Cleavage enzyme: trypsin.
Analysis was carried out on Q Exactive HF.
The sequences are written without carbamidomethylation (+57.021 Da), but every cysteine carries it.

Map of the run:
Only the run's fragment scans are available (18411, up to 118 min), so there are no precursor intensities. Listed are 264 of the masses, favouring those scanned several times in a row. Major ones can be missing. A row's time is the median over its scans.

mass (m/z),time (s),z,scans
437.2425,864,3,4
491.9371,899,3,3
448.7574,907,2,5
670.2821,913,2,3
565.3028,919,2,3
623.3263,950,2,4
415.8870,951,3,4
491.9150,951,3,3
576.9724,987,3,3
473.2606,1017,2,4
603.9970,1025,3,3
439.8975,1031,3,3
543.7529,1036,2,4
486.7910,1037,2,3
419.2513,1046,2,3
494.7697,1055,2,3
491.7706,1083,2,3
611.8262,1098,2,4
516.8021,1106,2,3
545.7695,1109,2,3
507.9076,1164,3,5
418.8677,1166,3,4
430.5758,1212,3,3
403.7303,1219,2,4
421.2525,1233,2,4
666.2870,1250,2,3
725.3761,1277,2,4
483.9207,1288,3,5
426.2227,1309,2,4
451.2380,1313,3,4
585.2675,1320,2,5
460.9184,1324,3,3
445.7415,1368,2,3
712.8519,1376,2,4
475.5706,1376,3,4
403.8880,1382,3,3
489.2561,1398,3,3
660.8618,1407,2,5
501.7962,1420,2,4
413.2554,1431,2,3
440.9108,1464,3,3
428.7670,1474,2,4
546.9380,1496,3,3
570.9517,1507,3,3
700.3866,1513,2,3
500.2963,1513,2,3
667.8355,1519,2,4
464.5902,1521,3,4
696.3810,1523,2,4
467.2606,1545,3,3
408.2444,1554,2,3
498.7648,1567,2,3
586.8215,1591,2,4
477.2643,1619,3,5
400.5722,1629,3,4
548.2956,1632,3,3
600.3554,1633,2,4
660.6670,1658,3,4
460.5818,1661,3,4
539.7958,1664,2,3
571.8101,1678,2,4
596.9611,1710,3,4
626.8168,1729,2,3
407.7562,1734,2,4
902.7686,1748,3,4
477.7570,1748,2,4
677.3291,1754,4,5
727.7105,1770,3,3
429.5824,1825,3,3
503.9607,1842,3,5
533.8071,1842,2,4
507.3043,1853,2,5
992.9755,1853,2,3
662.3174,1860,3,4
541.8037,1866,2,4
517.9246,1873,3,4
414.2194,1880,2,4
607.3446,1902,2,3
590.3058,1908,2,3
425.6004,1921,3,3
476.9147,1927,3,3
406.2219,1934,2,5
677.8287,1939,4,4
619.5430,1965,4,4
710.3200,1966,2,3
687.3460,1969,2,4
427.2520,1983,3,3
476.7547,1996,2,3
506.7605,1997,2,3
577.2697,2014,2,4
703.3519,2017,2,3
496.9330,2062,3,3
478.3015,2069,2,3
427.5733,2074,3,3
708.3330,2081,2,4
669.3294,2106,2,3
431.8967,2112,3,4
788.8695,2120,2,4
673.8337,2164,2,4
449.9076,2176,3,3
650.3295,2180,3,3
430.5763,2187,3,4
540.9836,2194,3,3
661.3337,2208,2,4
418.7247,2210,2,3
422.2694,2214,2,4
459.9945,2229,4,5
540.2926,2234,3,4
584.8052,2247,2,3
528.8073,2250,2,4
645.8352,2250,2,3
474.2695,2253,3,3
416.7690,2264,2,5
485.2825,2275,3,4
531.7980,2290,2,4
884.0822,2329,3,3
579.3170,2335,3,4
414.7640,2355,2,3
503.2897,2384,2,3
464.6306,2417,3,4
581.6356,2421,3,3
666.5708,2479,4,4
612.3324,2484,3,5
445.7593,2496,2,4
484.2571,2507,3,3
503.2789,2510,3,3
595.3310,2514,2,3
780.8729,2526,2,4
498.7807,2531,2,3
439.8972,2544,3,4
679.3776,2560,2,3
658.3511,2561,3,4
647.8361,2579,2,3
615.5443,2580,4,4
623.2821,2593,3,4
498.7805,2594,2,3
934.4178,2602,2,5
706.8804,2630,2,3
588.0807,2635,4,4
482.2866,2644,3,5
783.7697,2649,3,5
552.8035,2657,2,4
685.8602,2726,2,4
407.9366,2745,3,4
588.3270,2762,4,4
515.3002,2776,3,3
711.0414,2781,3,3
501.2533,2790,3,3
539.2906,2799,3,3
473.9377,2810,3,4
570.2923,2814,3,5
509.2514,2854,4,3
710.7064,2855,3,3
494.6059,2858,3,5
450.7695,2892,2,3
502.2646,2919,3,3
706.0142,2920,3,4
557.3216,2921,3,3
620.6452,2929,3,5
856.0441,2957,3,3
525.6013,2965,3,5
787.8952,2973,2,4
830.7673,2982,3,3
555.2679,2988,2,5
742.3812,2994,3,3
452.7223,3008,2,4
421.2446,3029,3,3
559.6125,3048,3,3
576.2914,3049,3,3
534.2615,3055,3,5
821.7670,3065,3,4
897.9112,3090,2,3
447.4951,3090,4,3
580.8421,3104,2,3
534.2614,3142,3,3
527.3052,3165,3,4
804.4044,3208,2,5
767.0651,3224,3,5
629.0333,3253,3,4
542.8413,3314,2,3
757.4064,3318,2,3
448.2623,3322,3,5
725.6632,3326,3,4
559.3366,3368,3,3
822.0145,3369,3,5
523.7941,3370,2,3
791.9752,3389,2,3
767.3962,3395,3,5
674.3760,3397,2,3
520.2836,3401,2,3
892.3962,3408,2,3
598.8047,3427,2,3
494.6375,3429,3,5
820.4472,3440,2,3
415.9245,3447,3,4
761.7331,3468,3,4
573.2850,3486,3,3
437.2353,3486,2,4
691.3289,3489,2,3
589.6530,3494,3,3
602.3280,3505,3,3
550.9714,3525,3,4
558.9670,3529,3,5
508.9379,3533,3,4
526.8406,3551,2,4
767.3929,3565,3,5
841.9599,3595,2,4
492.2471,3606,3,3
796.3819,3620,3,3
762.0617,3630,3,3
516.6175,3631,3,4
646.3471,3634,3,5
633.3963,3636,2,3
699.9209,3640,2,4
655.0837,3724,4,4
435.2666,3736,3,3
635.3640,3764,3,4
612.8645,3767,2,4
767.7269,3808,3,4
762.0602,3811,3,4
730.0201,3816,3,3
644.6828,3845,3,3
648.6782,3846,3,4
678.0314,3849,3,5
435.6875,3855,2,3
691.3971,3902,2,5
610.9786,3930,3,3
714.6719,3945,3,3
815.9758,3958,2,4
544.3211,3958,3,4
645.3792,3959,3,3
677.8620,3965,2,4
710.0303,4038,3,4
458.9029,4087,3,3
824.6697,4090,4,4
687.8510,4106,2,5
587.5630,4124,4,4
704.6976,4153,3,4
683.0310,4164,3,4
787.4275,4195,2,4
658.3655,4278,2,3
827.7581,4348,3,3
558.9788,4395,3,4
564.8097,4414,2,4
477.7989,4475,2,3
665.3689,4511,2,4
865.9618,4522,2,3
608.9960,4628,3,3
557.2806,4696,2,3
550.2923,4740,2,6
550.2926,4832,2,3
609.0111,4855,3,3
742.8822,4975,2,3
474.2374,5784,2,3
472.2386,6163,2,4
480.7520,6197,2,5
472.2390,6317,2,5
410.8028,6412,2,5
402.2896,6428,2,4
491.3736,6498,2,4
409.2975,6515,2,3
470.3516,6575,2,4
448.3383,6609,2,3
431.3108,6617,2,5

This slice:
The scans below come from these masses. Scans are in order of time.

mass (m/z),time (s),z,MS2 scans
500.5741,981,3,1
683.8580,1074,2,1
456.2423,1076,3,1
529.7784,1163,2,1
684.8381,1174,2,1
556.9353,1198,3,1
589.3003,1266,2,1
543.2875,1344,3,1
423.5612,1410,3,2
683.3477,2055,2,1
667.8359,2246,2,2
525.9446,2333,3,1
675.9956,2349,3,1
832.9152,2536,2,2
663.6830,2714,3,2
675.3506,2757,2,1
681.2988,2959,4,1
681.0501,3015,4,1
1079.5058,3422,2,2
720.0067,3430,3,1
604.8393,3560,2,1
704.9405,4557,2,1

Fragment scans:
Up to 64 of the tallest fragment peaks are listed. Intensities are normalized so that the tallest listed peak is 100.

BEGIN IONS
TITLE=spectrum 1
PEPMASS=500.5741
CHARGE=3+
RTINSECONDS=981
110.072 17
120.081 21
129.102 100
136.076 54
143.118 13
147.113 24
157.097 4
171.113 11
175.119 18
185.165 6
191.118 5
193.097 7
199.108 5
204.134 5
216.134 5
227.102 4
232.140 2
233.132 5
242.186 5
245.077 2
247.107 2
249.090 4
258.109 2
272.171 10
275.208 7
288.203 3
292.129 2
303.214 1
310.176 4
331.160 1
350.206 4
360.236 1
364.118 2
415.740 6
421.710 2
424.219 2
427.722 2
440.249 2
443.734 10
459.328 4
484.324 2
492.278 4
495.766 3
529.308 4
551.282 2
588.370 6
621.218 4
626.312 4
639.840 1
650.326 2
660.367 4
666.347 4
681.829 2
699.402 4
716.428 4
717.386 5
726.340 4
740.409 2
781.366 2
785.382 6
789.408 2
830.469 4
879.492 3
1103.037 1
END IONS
Assignments: 129.102 y1-H2O+; 136.076 imm(Y); 147.113 y1+; 275.208 y2+; 588.370 y5+; 459.328 y4+; 699.402 y6-NH3+; 716.428 y6+; 249.090 b2+; 626.312 y10++; 621.218 b5+; 350.206 y6-NH3++; 495.766 y8-NH3++; 879.492 y7+; 440.249 y7++; 364.118 b3+
Plausible peptides: {"M[Oxidation]TDEQYQEALKK": 0.99}

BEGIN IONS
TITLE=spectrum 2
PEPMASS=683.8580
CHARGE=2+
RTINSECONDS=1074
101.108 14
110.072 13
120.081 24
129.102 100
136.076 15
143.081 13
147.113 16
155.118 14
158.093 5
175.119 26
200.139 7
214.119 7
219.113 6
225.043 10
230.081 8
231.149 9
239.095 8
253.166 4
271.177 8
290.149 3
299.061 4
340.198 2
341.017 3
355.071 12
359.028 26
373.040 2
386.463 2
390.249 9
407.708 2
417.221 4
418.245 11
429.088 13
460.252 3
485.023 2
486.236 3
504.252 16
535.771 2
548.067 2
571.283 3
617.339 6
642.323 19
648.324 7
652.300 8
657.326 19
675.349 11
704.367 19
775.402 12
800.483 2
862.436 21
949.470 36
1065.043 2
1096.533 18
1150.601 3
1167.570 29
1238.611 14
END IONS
Assignments: 949.470 y11+; 1167.570 y13+; 175.119 y1+; 120.081 imm(F); 862.436 y10+; 704.367 y8+; 1096.533 y12+; 504.252 y6+; 101.108 a1+; 1238.611 y14+; 143.081 internal AA; 775.402 y9+; 675.349 precursor-NH3++; 418.245 b4+; 390.249 a4+; 271.177 b3+; 200.139 b2+; 617.339 y7+; 219.113 internal AF; 158.093 y1-NH3+; 253.166 b3-H2O+; 417.221 y5+; 290.149 internal AAF; 486.236 y6-H2O+
Plausible peptides: {"KAAFSSASISGGAGR": 0.99}

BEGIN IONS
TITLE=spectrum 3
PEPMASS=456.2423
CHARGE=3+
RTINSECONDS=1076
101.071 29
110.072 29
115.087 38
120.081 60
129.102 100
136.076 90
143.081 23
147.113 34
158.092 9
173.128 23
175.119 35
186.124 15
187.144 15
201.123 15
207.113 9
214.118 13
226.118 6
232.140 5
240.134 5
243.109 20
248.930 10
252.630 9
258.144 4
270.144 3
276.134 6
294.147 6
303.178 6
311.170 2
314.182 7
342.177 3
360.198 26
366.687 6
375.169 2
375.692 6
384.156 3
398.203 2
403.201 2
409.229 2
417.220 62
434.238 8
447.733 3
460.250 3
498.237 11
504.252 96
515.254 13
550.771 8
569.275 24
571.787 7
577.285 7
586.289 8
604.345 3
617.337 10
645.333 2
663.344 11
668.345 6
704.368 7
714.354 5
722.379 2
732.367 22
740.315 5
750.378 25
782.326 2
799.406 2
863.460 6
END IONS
Same neutral mass as scan 2, at another charge and at about the same time. The peaks in common include that scan's y1+, y5+, y6+, y7+ and y8+.
Assignments: 504.252 y6+; 417.220 y5+; 120.081 imm(F); 175.119 y1+; 360.198 y4+; 750.378 b8+; 732.367 b8-H2O+; 663.344 b7+; 617.337 y7+; 158.092 y1-NH3+; 252.630 y6++; 704.368 y8+; 303.178 y3+; 366.687 b8-H2O++; 863.460 b9+; 375.692 b8++; 240.134 internal ISG-H2O; 232.140 y2+; 258.144 internal ISG; 645.333 b7-H2O+; 722.379 a8+
Plausible peptides: {"KAAFSSASISGGAGR": 0.99}
Probable co-eluting peptide: GANVAGFM[Oxidation]K [z=2] - 147.113 y1+; 243.109 b3+; 294.147 y2+; 342.177 b4+; 498.237 y4+; 569.275 y5+; 668.345 y6+

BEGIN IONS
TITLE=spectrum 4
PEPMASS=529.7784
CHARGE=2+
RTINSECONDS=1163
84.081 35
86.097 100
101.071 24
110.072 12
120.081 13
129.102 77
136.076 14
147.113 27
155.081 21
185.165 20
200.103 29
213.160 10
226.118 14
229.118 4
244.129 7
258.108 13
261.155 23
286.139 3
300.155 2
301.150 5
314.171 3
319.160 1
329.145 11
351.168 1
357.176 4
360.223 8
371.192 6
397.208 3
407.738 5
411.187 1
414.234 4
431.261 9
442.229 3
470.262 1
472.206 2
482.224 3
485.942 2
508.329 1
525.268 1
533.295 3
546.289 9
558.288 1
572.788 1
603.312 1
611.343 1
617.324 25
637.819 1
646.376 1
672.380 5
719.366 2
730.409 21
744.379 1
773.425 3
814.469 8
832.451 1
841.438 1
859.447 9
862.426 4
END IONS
Assignments: 86.097 imm(L/I); 129.102 y1-H2O+; 84.081 imm(K-NH3); 200.103 b3+; 147.113 y1+; 617.324 y6+; 101.071 a2+; 261.155 y2+; 730.409 y7+; 258.108 internal GAE; 329.145 b4+; 431.261 y4+; 546.289 y5+; 859.447 y8+; 360.223 y3+; 244.129 y2-NH3+; 371.192 internal GAEL; 301.150 a4+; 357.176 internal ADAV; 414.234 y4-NH3+; 286.139 internal DAV; 314.171 internal AEL; 442.229 b5+; 300.155 internal LAD; 841.438 y8-H2O+
Plausible peptides: {"AGAELADAVNK": 0.99}

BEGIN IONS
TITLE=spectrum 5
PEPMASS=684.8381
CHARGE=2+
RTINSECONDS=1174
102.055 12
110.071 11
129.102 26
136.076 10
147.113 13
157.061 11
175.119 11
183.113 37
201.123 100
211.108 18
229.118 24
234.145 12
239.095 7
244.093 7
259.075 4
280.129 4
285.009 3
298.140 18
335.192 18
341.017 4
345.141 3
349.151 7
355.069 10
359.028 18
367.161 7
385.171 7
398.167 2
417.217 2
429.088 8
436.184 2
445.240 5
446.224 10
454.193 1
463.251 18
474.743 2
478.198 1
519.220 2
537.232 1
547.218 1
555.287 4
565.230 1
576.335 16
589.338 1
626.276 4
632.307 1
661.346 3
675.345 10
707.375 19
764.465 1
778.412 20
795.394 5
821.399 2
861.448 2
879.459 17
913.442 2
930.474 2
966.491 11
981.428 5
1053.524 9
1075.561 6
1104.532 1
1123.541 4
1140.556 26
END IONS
Assignments: 201.123 a2+; 1140.556 y11+; 129.102 y1-H2O+; 229.118 b2+; 778.412 y7+; 707.375 y6+; 298.140 b3-H2O+; 211.108 b2-H2O+; 463.251 y4+; 335.192 y3+; 879.459 y8+; 576.335 y5+; 147.113 y1+; 102.055 a1+; 234.145 y2+; 966.491 y9+; 446.224 y4-NH3+; 1053.524 y10+; 385.171 b4-H2O+; 445.240 y4-H2O+; 417.217 internal TAMI; 861.448 y8-H2O+; 474.743 y9-H2O++
Plausible peptides: {"EVSSSTAMIQTSK": 0.99}

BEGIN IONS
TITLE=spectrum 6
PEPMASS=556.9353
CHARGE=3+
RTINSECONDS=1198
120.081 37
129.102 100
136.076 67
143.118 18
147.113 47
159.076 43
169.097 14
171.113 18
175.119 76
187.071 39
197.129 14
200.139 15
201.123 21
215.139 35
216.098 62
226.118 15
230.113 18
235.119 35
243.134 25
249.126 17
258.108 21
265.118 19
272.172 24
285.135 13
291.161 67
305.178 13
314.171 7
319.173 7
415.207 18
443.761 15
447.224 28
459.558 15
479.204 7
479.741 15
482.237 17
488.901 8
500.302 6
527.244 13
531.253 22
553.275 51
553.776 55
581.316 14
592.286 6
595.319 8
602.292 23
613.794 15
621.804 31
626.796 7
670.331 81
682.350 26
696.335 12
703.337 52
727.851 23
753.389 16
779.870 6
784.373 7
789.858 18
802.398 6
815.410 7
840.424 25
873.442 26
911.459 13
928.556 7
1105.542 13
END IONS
Assignments: 670.331 y10++; 175.119 y1+; 136.076 imm(Y); 291.161 y4++; 216.098 b2+; 553.776 y8++ isotope; 553.275 y8++; 120.081 imm(F); 621.804 y9++; 447.224 y10+++; 479.741 y7++; 581.316 y4+; 1105.542 y8+; 696.335 y5+; 784.373 y12++
Plausible peptides: {"TNNPHFVYDSYRR": 0.99}

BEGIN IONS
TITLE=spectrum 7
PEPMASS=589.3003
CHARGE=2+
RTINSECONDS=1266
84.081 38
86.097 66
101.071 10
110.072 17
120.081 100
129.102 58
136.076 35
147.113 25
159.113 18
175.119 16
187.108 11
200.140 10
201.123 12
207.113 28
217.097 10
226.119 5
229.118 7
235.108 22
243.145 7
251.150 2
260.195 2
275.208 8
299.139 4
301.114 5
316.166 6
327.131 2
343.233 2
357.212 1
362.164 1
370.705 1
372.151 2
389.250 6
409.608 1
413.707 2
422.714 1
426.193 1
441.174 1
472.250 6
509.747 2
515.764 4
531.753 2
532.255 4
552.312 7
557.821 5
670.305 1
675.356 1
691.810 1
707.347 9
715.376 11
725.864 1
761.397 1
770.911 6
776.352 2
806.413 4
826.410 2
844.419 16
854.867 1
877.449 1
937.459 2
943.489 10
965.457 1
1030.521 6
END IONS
Assignments: 120.081 imm(F); 129.102 y1-H2O+; 84.081 imm(K-NH3); 136.076 imm(Y); 207.113 a2+; 147.113 y1+; 235.108 b2+; 159.113 internal SV-CO; 844.419 y6+; 201.123 internal VE-CO; 715.376 y5+; 187.108 internal SV; 217.097 b2-H2O+; 943.489 y7+; 275.208 y2+; 229.118 internal VE; 243.145 internal NK; 552.312 y4+; 1030.521 y8+; 472.250 y7++; 316.166 b3-H2O+; 389.250 y3+; 515.764 y8++; 299.139 internal YY-CO; 327.131 internal YY; 413.707 y6-H2O++; 826.410 y6-H2O+; 422.714 y6++; 441.174 internal YYN
Plausible peptides: {"FSVEYYNKK": 0.99}

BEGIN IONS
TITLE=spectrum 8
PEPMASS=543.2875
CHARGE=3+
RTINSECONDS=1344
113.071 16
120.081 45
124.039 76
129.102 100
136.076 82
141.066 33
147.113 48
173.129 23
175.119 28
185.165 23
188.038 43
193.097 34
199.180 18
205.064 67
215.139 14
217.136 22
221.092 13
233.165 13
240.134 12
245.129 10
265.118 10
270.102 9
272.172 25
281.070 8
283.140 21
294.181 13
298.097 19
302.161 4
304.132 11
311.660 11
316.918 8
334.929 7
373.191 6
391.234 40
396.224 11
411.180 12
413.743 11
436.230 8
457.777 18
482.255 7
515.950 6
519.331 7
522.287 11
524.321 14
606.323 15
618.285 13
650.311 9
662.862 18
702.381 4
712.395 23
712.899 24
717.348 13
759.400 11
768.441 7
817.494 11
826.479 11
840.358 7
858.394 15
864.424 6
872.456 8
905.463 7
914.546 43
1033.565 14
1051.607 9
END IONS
Assignments: 129.102 y1-H2O+; 205.064 b2+; 147.113 y1+; 120.081 imm(F); 914.546 y8+; 391.234 y3+; 141.066 b2-CH4SO+; 712.899 y12++ isotope; 712.395 y12++; 283.140 internal PGQ; 662.862 y11++; 457.777 y8++; 606.323 y10++; 524.321 internal PGQIK; 294.181 y2+; 411.180 internal LCH; 240.134 b3-CH4SO+; 304.132 b3+; 396.224 internal PGQI; 817.494 y7+; 650.311 b6-CH4SO+; 1051.607 y9+; 519.331 y4+; 373.191 internal VLC
Plausible peptides: {"GM[Oxidation]VLCHPGQIKPFK": 0.99}

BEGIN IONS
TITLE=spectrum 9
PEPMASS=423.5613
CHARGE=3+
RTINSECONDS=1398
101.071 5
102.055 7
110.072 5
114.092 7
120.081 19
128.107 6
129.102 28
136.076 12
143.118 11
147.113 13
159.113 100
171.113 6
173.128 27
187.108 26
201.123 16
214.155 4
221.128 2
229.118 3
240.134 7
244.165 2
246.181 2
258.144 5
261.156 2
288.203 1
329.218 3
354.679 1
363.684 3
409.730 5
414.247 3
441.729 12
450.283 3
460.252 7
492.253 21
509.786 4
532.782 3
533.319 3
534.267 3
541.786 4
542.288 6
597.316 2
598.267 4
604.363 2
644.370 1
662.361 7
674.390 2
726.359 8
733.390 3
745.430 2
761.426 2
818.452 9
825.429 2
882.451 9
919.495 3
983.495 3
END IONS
Assignments: 159.113 a2+; 129.102 y1-H2O+; 173.128 internal VT-CO; 187.108 b2+; 492.253 y8++; 120.081 imm(F); 201.123 internal VT; 147.113 y1+; 441.729 y7++; 818.452 y7-CH4SO+; 882.451 y7+; 726.359 y5+; 102.055 imm(E); 240.134 internal VTG-H2O; 662.361 y5-CH4SO+; 460.252 y8-CH4SO++; 409.730 y7-CH4SO++; 258.144 internal VTG; 541.786 y9++; 509.786 y9-CH4SO++; 450.283 y3+; 533.319 y4-CH4SO+; 919.495 y8-CH4SO+; 532.782 y9-H2O++; 983.495 y8+; 229.118 internal VE; 363.684 y5++; 597.316 y4+; 825.429 y6+; 761.426 y6-CH4SO+; 354.679 y5-H2O++
Plausible peptides: {"SVVTGVEM[Oxidation]FRK": 0.99}

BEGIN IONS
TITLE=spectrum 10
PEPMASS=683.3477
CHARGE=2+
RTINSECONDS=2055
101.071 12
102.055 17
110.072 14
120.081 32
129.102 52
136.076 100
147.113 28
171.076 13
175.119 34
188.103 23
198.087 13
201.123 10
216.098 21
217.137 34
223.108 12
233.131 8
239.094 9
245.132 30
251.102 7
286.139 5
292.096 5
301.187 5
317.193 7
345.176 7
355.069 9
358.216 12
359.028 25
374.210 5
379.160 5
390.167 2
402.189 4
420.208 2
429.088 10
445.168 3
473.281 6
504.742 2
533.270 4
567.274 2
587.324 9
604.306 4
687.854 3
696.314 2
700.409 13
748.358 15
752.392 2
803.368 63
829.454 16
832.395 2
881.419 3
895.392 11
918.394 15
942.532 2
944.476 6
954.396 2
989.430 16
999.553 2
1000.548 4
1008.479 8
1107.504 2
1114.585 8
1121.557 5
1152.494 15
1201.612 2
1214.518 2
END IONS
Assignments: 175.119 y1+; 217.137 a2+; 245.132 b2+; 216.098 internal GSA; 748.358 y8+; 198.087 internal GSA-H2O; 358.216 b3+; 895.392 y9+; 1008.479 y10+; 317.193 y3+; 944.476 y10-CH4SO+; 292.096 internal M[Oxidation]GS; 374.210 internal ILM[Oxidation]; 1121.557 y11+; 533.270 y5+; 604.306 y6+; 504.742 y10++
Plausible peptides: {"MIILM[Oxidation]GSATDAAR": 0.99}

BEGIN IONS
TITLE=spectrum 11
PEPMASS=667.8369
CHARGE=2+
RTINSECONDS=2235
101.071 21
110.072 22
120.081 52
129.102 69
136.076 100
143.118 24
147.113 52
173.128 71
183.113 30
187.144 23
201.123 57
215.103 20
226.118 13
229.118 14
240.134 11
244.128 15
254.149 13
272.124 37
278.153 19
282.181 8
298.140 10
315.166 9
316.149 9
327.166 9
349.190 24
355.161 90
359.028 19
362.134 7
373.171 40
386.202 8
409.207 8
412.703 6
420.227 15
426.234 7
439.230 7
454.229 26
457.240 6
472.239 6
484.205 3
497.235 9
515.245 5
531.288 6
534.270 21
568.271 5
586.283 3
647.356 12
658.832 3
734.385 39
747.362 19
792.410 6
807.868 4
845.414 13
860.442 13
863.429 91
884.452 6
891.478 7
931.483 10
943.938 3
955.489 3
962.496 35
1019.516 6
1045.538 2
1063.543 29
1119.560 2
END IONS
Assignments: 863.429 y8+; 355.161 b4-H2O+; 173.128 internal VT-CO; 129.102 y1-H2O+; 201.123 internal VT; 147.113 y1+; 373.171 b4+; 734.385 y7+; 272.124 b3+; 962.496 y9+; 183.113 internal VT-H2O; 1063.543 y10+; 454.229 b5-H2O+; 349.190 y3+; 534.270 y5+; 215.103 internal DV; 278.153 y2+; 244.128 a3+; 420.227 y4+; 229.118 internal VE; 845.414 y8-H2O+; 647.356 y6+; 298.140 internal DVT-H2O; 316.149 internal DVT; 315.166 internal SIN; 386.202 internal SINA; 472.239 b5+; 658.832 precursor-H2O++; 1045.538 y10-H2O+
Plausible peptides: {"GDVTVESINAAMK": 0.99}

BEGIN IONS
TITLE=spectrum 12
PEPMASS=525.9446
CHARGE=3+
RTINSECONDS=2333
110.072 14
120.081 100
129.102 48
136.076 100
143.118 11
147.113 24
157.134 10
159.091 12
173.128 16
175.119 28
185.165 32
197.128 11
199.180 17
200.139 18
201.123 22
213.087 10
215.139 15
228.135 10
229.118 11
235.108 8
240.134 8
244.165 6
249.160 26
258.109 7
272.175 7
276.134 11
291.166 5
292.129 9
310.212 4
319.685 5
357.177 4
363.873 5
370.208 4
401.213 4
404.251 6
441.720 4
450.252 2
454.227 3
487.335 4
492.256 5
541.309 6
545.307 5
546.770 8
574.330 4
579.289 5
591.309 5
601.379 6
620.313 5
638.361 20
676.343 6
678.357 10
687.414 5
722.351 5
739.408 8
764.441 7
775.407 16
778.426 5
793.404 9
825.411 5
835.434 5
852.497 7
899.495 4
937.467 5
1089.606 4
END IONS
Assignments: 136.076 imm(Y); 120.081 imm(F); 129.102 y1-H2O+; 147.113 y1+; 638.361 y6+; 110.072 imm(H); 739.408 y7+; 852.497 y8+; 404.251 y4+; 541.309 y5+; 291.166 y3+; 319.685 y6++; 492.256 internal PHIGS; 357.177 internal QEV; 370.208 y7++
Plausible peptides: {"FGYQEVITPHIGSK": 0.99}

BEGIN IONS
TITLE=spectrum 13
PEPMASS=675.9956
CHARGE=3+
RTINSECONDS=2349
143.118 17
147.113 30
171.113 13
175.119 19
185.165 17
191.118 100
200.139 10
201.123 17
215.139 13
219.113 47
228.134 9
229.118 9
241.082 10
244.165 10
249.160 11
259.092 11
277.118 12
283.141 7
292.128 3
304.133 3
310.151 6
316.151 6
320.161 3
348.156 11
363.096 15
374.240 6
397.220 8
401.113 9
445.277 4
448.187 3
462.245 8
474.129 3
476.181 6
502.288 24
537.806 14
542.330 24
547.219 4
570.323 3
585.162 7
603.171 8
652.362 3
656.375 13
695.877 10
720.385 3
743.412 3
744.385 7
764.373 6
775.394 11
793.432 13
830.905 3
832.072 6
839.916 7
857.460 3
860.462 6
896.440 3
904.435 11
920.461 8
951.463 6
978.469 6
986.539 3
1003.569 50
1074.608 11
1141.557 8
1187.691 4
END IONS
Assignments: 191.118 a2+; 1003.569 y9+; 219.113 b2+; 147.113 y1+; 542.330 y5+; 502.288 y9++; 201.123 internal DL-CO; 363.096 internal CSD; 537.806 y10++; 656.375 y6+; 793.432 y7+; 277.118 internal FE; 1074.608 y10+; 775.394 y14++; 348.156 b3+; 259.092 internal EE; 904.435 y16++; 200.139 internal NL-CO; 241.082 internal EE-H2O; 229.118 internal DL; 228.134 internal NL; 462.245 internal PLHN; 397.220 y7++; 283.141 internal NPA; 839.916 y15++; 316.151 internal SDL; 374.240 y3+; 476.181 internal CSDL; 445.277 y4+; 1187.691 y11+; 320.161 a3+; 986.539 y9-NH3+; 830.905 y15-H2O++
Plausible peptides: {"AFEECSDLAPLHNPANLK": 0.99}

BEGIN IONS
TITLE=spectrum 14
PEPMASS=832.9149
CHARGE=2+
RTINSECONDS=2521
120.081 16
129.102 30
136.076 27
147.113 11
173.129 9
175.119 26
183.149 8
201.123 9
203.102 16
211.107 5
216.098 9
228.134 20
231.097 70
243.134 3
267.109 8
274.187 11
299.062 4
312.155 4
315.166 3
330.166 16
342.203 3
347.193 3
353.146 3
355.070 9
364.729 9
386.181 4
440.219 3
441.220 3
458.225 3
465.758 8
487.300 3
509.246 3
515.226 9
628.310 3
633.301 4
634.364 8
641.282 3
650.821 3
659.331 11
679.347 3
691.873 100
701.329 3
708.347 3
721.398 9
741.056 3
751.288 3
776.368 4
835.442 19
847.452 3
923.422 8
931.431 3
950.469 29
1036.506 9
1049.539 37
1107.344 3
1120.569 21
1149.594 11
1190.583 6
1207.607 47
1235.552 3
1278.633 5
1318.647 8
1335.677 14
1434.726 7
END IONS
Assignments: 231.097 b2+; 1207.607 y11+; 1049.539 y9+; 950.469 y8+; 175.119 y1+; 1120.569 y10+; 228.134 internal VQ; 835.442 y7+; 203.102 a2+; 330.166 b3+; 120.081 imm(F); 1335.677 y12+; 274.187 y2+; 659.331 y12-H2O++; 721.398 y6+; 216.098 internal QS; 1318.647 y12-NH3+; 634.364 y5+; 1434.726 y13+; 1190.583 y11-NH3+; 312.155 b3-H2O+; 315.166 internal VQS; 487.300 y4+; 458.225 b4+; 440.219 b4-H2O+
Plausible peptides: {"TEVQSAVDNSFNVVR": 0.99}

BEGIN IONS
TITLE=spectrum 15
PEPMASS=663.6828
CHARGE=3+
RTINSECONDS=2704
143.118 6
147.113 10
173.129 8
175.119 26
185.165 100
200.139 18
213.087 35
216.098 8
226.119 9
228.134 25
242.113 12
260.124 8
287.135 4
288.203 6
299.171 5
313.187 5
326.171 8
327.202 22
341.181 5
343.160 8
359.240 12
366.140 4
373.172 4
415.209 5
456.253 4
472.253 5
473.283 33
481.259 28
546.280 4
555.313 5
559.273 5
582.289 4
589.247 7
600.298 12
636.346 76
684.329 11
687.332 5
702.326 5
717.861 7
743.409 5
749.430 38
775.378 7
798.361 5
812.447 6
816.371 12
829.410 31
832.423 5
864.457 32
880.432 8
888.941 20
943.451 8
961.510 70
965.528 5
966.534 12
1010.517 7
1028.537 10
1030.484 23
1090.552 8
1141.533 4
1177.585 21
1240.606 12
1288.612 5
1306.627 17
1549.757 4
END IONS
Assignments: 185.165 a2+; 636.346 y5+; 961.510 y8+; 749.430 y6+; 213.087 internal PD; 473.283 y4+; 864.457 y7+; 481.259 y8++; 175.119 y1+; 228.134 internal IN; 327.202 b3+; 1177.585 y10+; 888.941 y15++; 200.139 internal IN-CO; 1306.627 y11+; 359.240 y3+; 1240.606 b11+; 343.160 internal NLD; 326.171 internal PDI; 1090.552 y9+; 880.432 y15-NH3++; 775.378 y13++; 1010.517 b9-H2O+; 717.861 y12++; 812.447 b7+; 288.203 y2+; 299.171 internal NAI; 1288.612 y11-H2O+; 472.253 y8-H2O++; 555.313 b5+; 456.253 y4-NH3+; 1549.757 y13+; 373.172 internal DKE
Plausible peptides: {"VINLDKESEPDIYNAIR": 0.99}

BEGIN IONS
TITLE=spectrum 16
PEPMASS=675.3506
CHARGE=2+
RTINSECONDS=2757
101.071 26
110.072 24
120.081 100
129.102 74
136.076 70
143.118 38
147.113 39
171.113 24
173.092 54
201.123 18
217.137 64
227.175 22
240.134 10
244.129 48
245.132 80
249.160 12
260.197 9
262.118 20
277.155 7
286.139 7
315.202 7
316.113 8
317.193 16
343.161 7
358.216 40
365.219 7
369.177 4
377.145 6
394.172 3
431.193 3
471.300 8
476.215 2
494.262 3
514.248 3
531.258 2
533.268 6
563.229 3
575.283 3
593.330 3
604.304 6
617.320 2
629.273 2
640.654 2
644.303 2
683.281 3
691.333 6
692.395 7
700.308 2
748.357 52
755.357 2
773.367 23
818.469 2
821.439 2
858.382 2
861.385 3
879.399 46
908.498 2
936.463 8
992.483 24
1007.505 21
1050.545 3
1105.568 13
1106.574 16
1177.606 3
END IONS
Against scan 10, the neutral mass is about 15.99 Da lighter. Recurring here: that scan's b2+, b3+, y3+, y5+, y6+ and y8+. Shifted by that mass: that scan's y9+ to 879.399, y10+ to 992.483, y11+ to 1105.568.
Assignments: 245.132 b2+; 217.137 a2+; 748.357 y8+; 879.399 y9+; 358.216 b3+; 992.483 y10+; 317.193 y3+; 1106.574 y11+ isotope; 1105.568 y11+; 471.300 b4+; 691.333 y7+; 533.268 y5+; 604.304 y6+; 431.193 y9-H2O++; 861.385 y9-H2O+
Plausible peptides: {"MIILMGSATDAAR": 0.99}

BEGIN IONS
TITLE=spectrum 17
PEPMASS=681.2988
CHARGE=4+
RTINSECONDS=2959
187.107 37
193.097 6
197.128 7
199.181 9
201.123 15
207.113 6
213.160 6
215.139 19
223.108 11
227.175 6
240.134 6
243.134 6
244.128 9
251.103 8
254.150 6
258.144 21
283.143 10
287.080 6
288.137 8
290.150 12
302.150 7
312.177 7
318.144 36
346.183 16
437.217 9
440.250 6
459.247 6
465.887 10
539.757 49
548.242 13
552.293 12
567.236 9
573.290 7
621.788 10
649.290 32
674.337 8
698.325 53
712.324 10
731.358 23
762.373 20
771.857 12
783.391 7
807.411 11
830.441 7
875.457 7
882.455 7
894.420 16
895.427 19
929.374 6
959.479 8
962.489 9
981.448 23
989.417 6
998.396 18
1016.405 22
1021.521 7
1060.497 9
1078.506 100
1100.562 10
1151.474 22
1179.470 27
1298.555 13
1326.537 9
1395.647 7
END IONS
Assignments: 1078.506 y9+; 698.325 y12++; 539.757 y9++; 318.144 internal PGY; 1179.470 b9+; 981.448 y8+; 731.358 y6+; 1016.405 b8+; 1151.474 a9+; 895.427 y7+ isotope; 998.396 b8-H2O+; 894.420 y7+; 771.857 y13++; 552.293 b4+; 223.108 internal SY-CO; 712.324 b5+; 465.887 y12+++; 1060.497 y9-H2O+; 1326.537 b10+; 251.103 internal SY; 674.337 y5+; 312.177 y2+; 302.150 internal FPG; 1395.647 y12+; 573.290 y4+; 459.247 y3+; 929.374 b7+
Plausible peptides: {"TRFFCCGSYFPGYPSYGTNFHR via the M+1 peak": 0.99}

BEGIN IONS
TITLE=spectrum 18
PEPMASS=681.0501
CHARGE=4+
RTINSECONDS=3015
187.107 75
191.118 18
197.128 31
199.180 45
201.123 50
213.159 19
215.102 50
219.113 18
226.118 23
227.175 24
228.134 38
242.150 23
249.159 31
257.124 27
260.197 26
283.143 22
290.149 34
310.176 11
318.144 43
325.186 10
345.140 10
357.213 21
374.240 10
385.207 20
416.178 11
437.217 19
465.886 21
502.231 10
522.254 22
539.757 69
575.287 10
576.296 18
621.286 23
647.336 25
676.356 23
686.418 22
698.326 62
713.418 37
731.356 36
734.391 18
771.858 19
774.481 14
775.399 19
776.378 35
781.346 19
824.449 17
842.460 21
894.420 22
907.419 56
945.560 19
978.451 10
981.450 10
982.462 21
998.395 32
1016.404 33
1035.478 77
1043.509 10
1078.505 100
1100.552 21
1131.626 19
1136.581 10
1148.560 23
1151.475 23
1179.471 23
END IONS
Assignments: 1078.505 y9+; 539.757 y9++; 698.326 y12++; 318.144 internal PGY; 731.356 y6+; 1016.404 b8+; 998.395 b8-H2O+; 1179.471 b9+; 621.286 y10++; 1151.475 a9+; 894.420 y7+; 465.886 y12+++; 771.858 y13++; 502.231 internal PGYPS; 981.450 y8+
Plausible peptides: {"TRFFCCGSYFPGYPSYGTNFHR": 0.90}

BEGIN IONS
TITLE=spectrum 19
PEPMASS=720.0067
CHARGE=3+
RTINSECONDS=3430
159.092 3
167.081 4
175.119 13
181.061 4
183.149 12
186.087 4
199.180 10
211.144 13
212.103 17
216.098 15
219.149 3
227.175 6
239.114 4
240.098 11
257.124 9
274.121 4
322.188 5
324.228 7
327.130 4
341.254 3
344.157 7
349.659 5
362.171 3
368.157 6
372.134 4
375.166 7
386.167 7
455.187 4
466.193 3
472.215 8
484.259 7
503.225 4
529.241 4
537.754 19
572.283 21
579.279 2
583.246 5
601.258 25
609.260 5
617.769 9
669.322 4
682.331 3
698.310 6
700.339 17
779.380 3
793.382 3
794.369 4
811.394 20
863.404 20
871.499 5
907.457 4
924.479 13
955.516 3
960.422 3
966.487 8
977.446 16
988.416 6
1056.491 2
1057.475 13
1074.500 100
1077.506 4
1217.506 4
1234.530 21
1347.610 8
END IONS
Assignments: 1074.500 y8+; 601.258 b5+; 572.283 y4+; 1234.530 y9+; 863.404 y6+; 811.394 b7+; 537.754 y8++; 700.339 y5+; 212.103 internal PN; 977.446 y7+; 216.098 b2+; 211.144 internal PL; 924.479 b8+; 175.119 y1+; 1057.475 y8-NH3+; 183.149 internal PL-CO; 199.180 internal LL-CO; 617.769 y9++; 257.124 internal QQ; 472.215 b4+; 1347.610 y10+; 375.166 internal PNY; 324.228 internal PLL; 386.167 internal QQE; 344.157 b3+; 484.259 internal PLLC; 227.175 internal LL; 368.157 internal QQE-H2O; 698.310 b6+; 609.260 y9-NH3++; 322.188 y2+; 583.246 b5-H2O+; 327.130 b3-NH3+; 274.121 internal LC; 907.457 b8-NH3+; 1217.506 y9-NH3+; 529.241 y8-NH3++; 794.369 b7-NH3+; 372.134 internal CPN; 455.187 b4-NH3+; 503.225 internal PNYQ; 960.422 y7-NH3+; 779.380 y12++; 793.382 b7-H2O+; 682.331 y5-H2O+; 1056.491 y8-H2O+
Plausible peptides: {"SQQQEPLLCPNYQSYFR": 0.99}

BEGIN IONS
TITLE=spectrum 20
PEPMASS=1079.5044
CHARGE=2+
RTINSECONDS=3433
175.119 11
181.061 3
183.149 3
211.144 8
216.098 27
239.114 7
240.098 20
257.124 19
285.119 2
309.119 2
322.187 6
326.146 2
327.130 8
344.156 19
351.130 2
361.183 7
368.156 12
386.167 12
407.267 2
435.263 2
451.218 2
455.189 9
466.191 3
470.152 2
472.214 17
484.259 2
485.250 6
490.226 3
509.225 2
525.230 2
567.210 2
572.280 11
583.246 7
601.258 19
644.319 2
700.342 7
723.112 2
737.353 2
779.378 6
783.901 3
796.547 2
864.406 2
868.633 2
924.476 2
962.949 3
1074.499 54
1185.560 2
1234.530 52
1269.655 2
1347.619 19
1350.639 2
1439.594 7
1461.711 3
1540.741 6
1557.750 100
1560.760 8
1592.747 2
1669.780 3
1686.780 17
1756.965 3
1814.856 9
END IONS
The same neutral mass as scan 19, in a different charge state and at about the same time. Recurring here: that scan's y1+, y2+, y4+, y5+, y8+, y9+, y10+ and y12++.
Assignments: 1557.750 y12+; 1074.499 y8+; 1234.530 y9+; 216.098 b2+; 1347.619 y10+; 257.124 internal QQ; 601.258 b5+; 344.156 b3+; 1686.780 y13+; 472.214 b4+; 386.167 internal QQE; 368.156 internal QQE-H2O; 175.119 y1+; 572.280 y4+; 1814.856 y14+; 455.189 b4-NH3+; 327.130 b3-NH3+; 211.144 internal PL; 583.246 b5-H2O+; 700.342 y5+; 322.187 y2+; 779.378 y12++; 485.250 y3+; 1669.780 y13-NH3+; 962.949 y15-H2O++; 183.149 internal PL-CO; 924.476 b8+; 326.146 b3-H2O+; 484.259 internal PLLC
Plausible peptides: {"SQQQEPLLCPNYQSYFR": 0.99}

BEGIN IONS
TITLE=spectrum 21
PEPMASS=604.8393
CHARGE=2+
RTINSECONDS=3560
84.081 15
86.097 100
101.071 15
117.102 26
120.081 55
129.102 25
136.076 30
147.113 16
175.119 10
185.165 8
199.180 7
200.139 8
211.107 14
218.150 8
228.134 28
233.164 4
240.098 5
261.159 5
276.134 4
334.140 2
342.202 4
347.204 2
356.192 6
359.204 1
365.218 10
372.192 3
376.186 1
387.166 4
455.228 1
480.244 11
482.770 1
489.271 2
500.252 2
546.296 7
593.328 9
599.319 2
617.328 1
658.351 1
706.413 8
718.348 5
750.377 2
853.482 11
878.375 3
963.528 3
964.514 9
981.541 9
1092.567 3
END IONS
Assignments: 86.097 imm(L/I); 120.081 imm(F); 228.134 b2+; 129.102 y1-H2O+; 147.113 y1+; 84.081 imm(K-NH3); 101.071 imm(Q); 211.107 b2-NH3+; 853.482 y7+; 480.244 y4+; 365.218 y3+; 593.328 y5+; 981.541 y8+; 964.514 y8-NH3+; 706.413 y6+; 218.150 y2+; 200.139 a2+; 546.296 y9-H2O++; 356.192 b3+; 261.159 internal FL; 233.164 internal FL-CO; 342.202 internal LLD; 276.134 internal QF; 1092.567 y9-NH3+; 963.528 y8-H2O+; 599.319 b5-NH3+; 489.271 internal FLLD; 334.140 internal DFA; 376.186 internal LDF
Plausible peptides: {"VQQFLLDFAK": 0.99}

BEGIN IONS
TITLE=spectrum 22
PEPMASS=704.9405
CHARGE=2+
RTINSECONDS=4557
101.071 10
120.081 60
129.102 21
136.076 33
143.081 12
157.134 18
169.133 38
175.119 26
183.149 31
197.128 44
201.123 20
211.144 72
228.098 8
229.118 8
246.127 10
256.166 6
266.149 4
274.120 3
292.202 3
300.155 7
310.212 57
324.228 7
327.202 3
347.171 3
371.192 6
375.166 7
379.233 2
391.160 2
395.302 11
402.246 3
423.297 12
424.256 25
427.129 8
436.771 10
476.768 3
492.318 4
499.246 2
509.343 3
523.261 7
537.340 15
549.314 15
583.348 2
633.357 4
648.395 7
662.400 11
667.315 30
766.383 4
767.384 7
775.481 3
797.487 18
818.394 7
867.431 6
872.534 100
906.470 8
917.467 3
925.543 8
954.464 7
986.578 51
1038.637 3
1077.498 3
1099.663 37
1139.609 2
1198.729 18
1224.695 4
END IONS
Assignments: 872.534 y7+; 211.144 b2+; 120.081 imm(F); 310.212 b3+; 986.578 y8+; 197.128 internal PV; 169.133 internal PV-CO; 1099.663 y9+; 183.149 a2+; 175.119 y1+; 424.256 internal PVLN; 1198.729 y10+; 537.340 b5+; 549.314 y4+; 423.297 b4+; 662.400 y5+; 395.302 a4+; 101.071 imm(Q); 436.771 y7++; 648.395 y11++; 324.228 internal PLI; 327.202 internal VLN; 402.246 y3+; 775.481 y6+; 292.202 b3-H2O+; 509.343 a5+
Plausible peptides: {"LPVLNPLIFQVR": 0.99}

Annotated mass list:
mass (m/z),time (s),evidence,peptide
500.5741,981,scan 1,M[Oxidation]TDEQYQEALKK
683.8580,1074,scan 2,KAAFSSASISGGAGR
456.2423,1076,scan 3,KAAFSSASISGGAGR
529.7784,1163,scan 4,AGAELADAVNK
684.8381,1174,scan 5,EVSSSTAMIQTSK
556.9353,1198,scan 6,TNNPHFVYDSYRR
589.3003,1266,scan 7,FSVEYYNKK
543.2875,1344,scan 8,GM[Oxidation]VLCHPGQIKPFK
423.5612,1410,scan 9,SVVTGVEM[Oxidation]FRK
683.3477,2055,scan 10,MIILM[Oxidation]GSATDAAR
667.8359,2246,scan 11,GDVTVESINAAMK
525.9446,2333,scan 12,FGYQEVITPHIGSK
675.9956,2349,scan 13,AFEECSDLAPLHNPANLK
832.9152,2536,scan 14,TEVQSAVDNSFNVVR
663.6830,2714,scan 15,VINLDKESEPDIYNAIR
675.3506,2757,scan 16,MIILMGSATDAAR
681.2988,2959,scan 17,TRFFCCGSYFPGYPSYGTNFHR via the M+1 peak
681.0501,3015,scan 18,TRFFCCGSYFPGYPSYGTNFHR
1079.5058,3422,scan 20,SQQQEPLLCPNYQSYFR
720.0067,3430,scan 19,SQQQEPLLCPNYQSYFR
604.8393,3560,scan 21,VQQFLLDFAK
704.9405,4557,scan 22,LPVLNPLIFQVR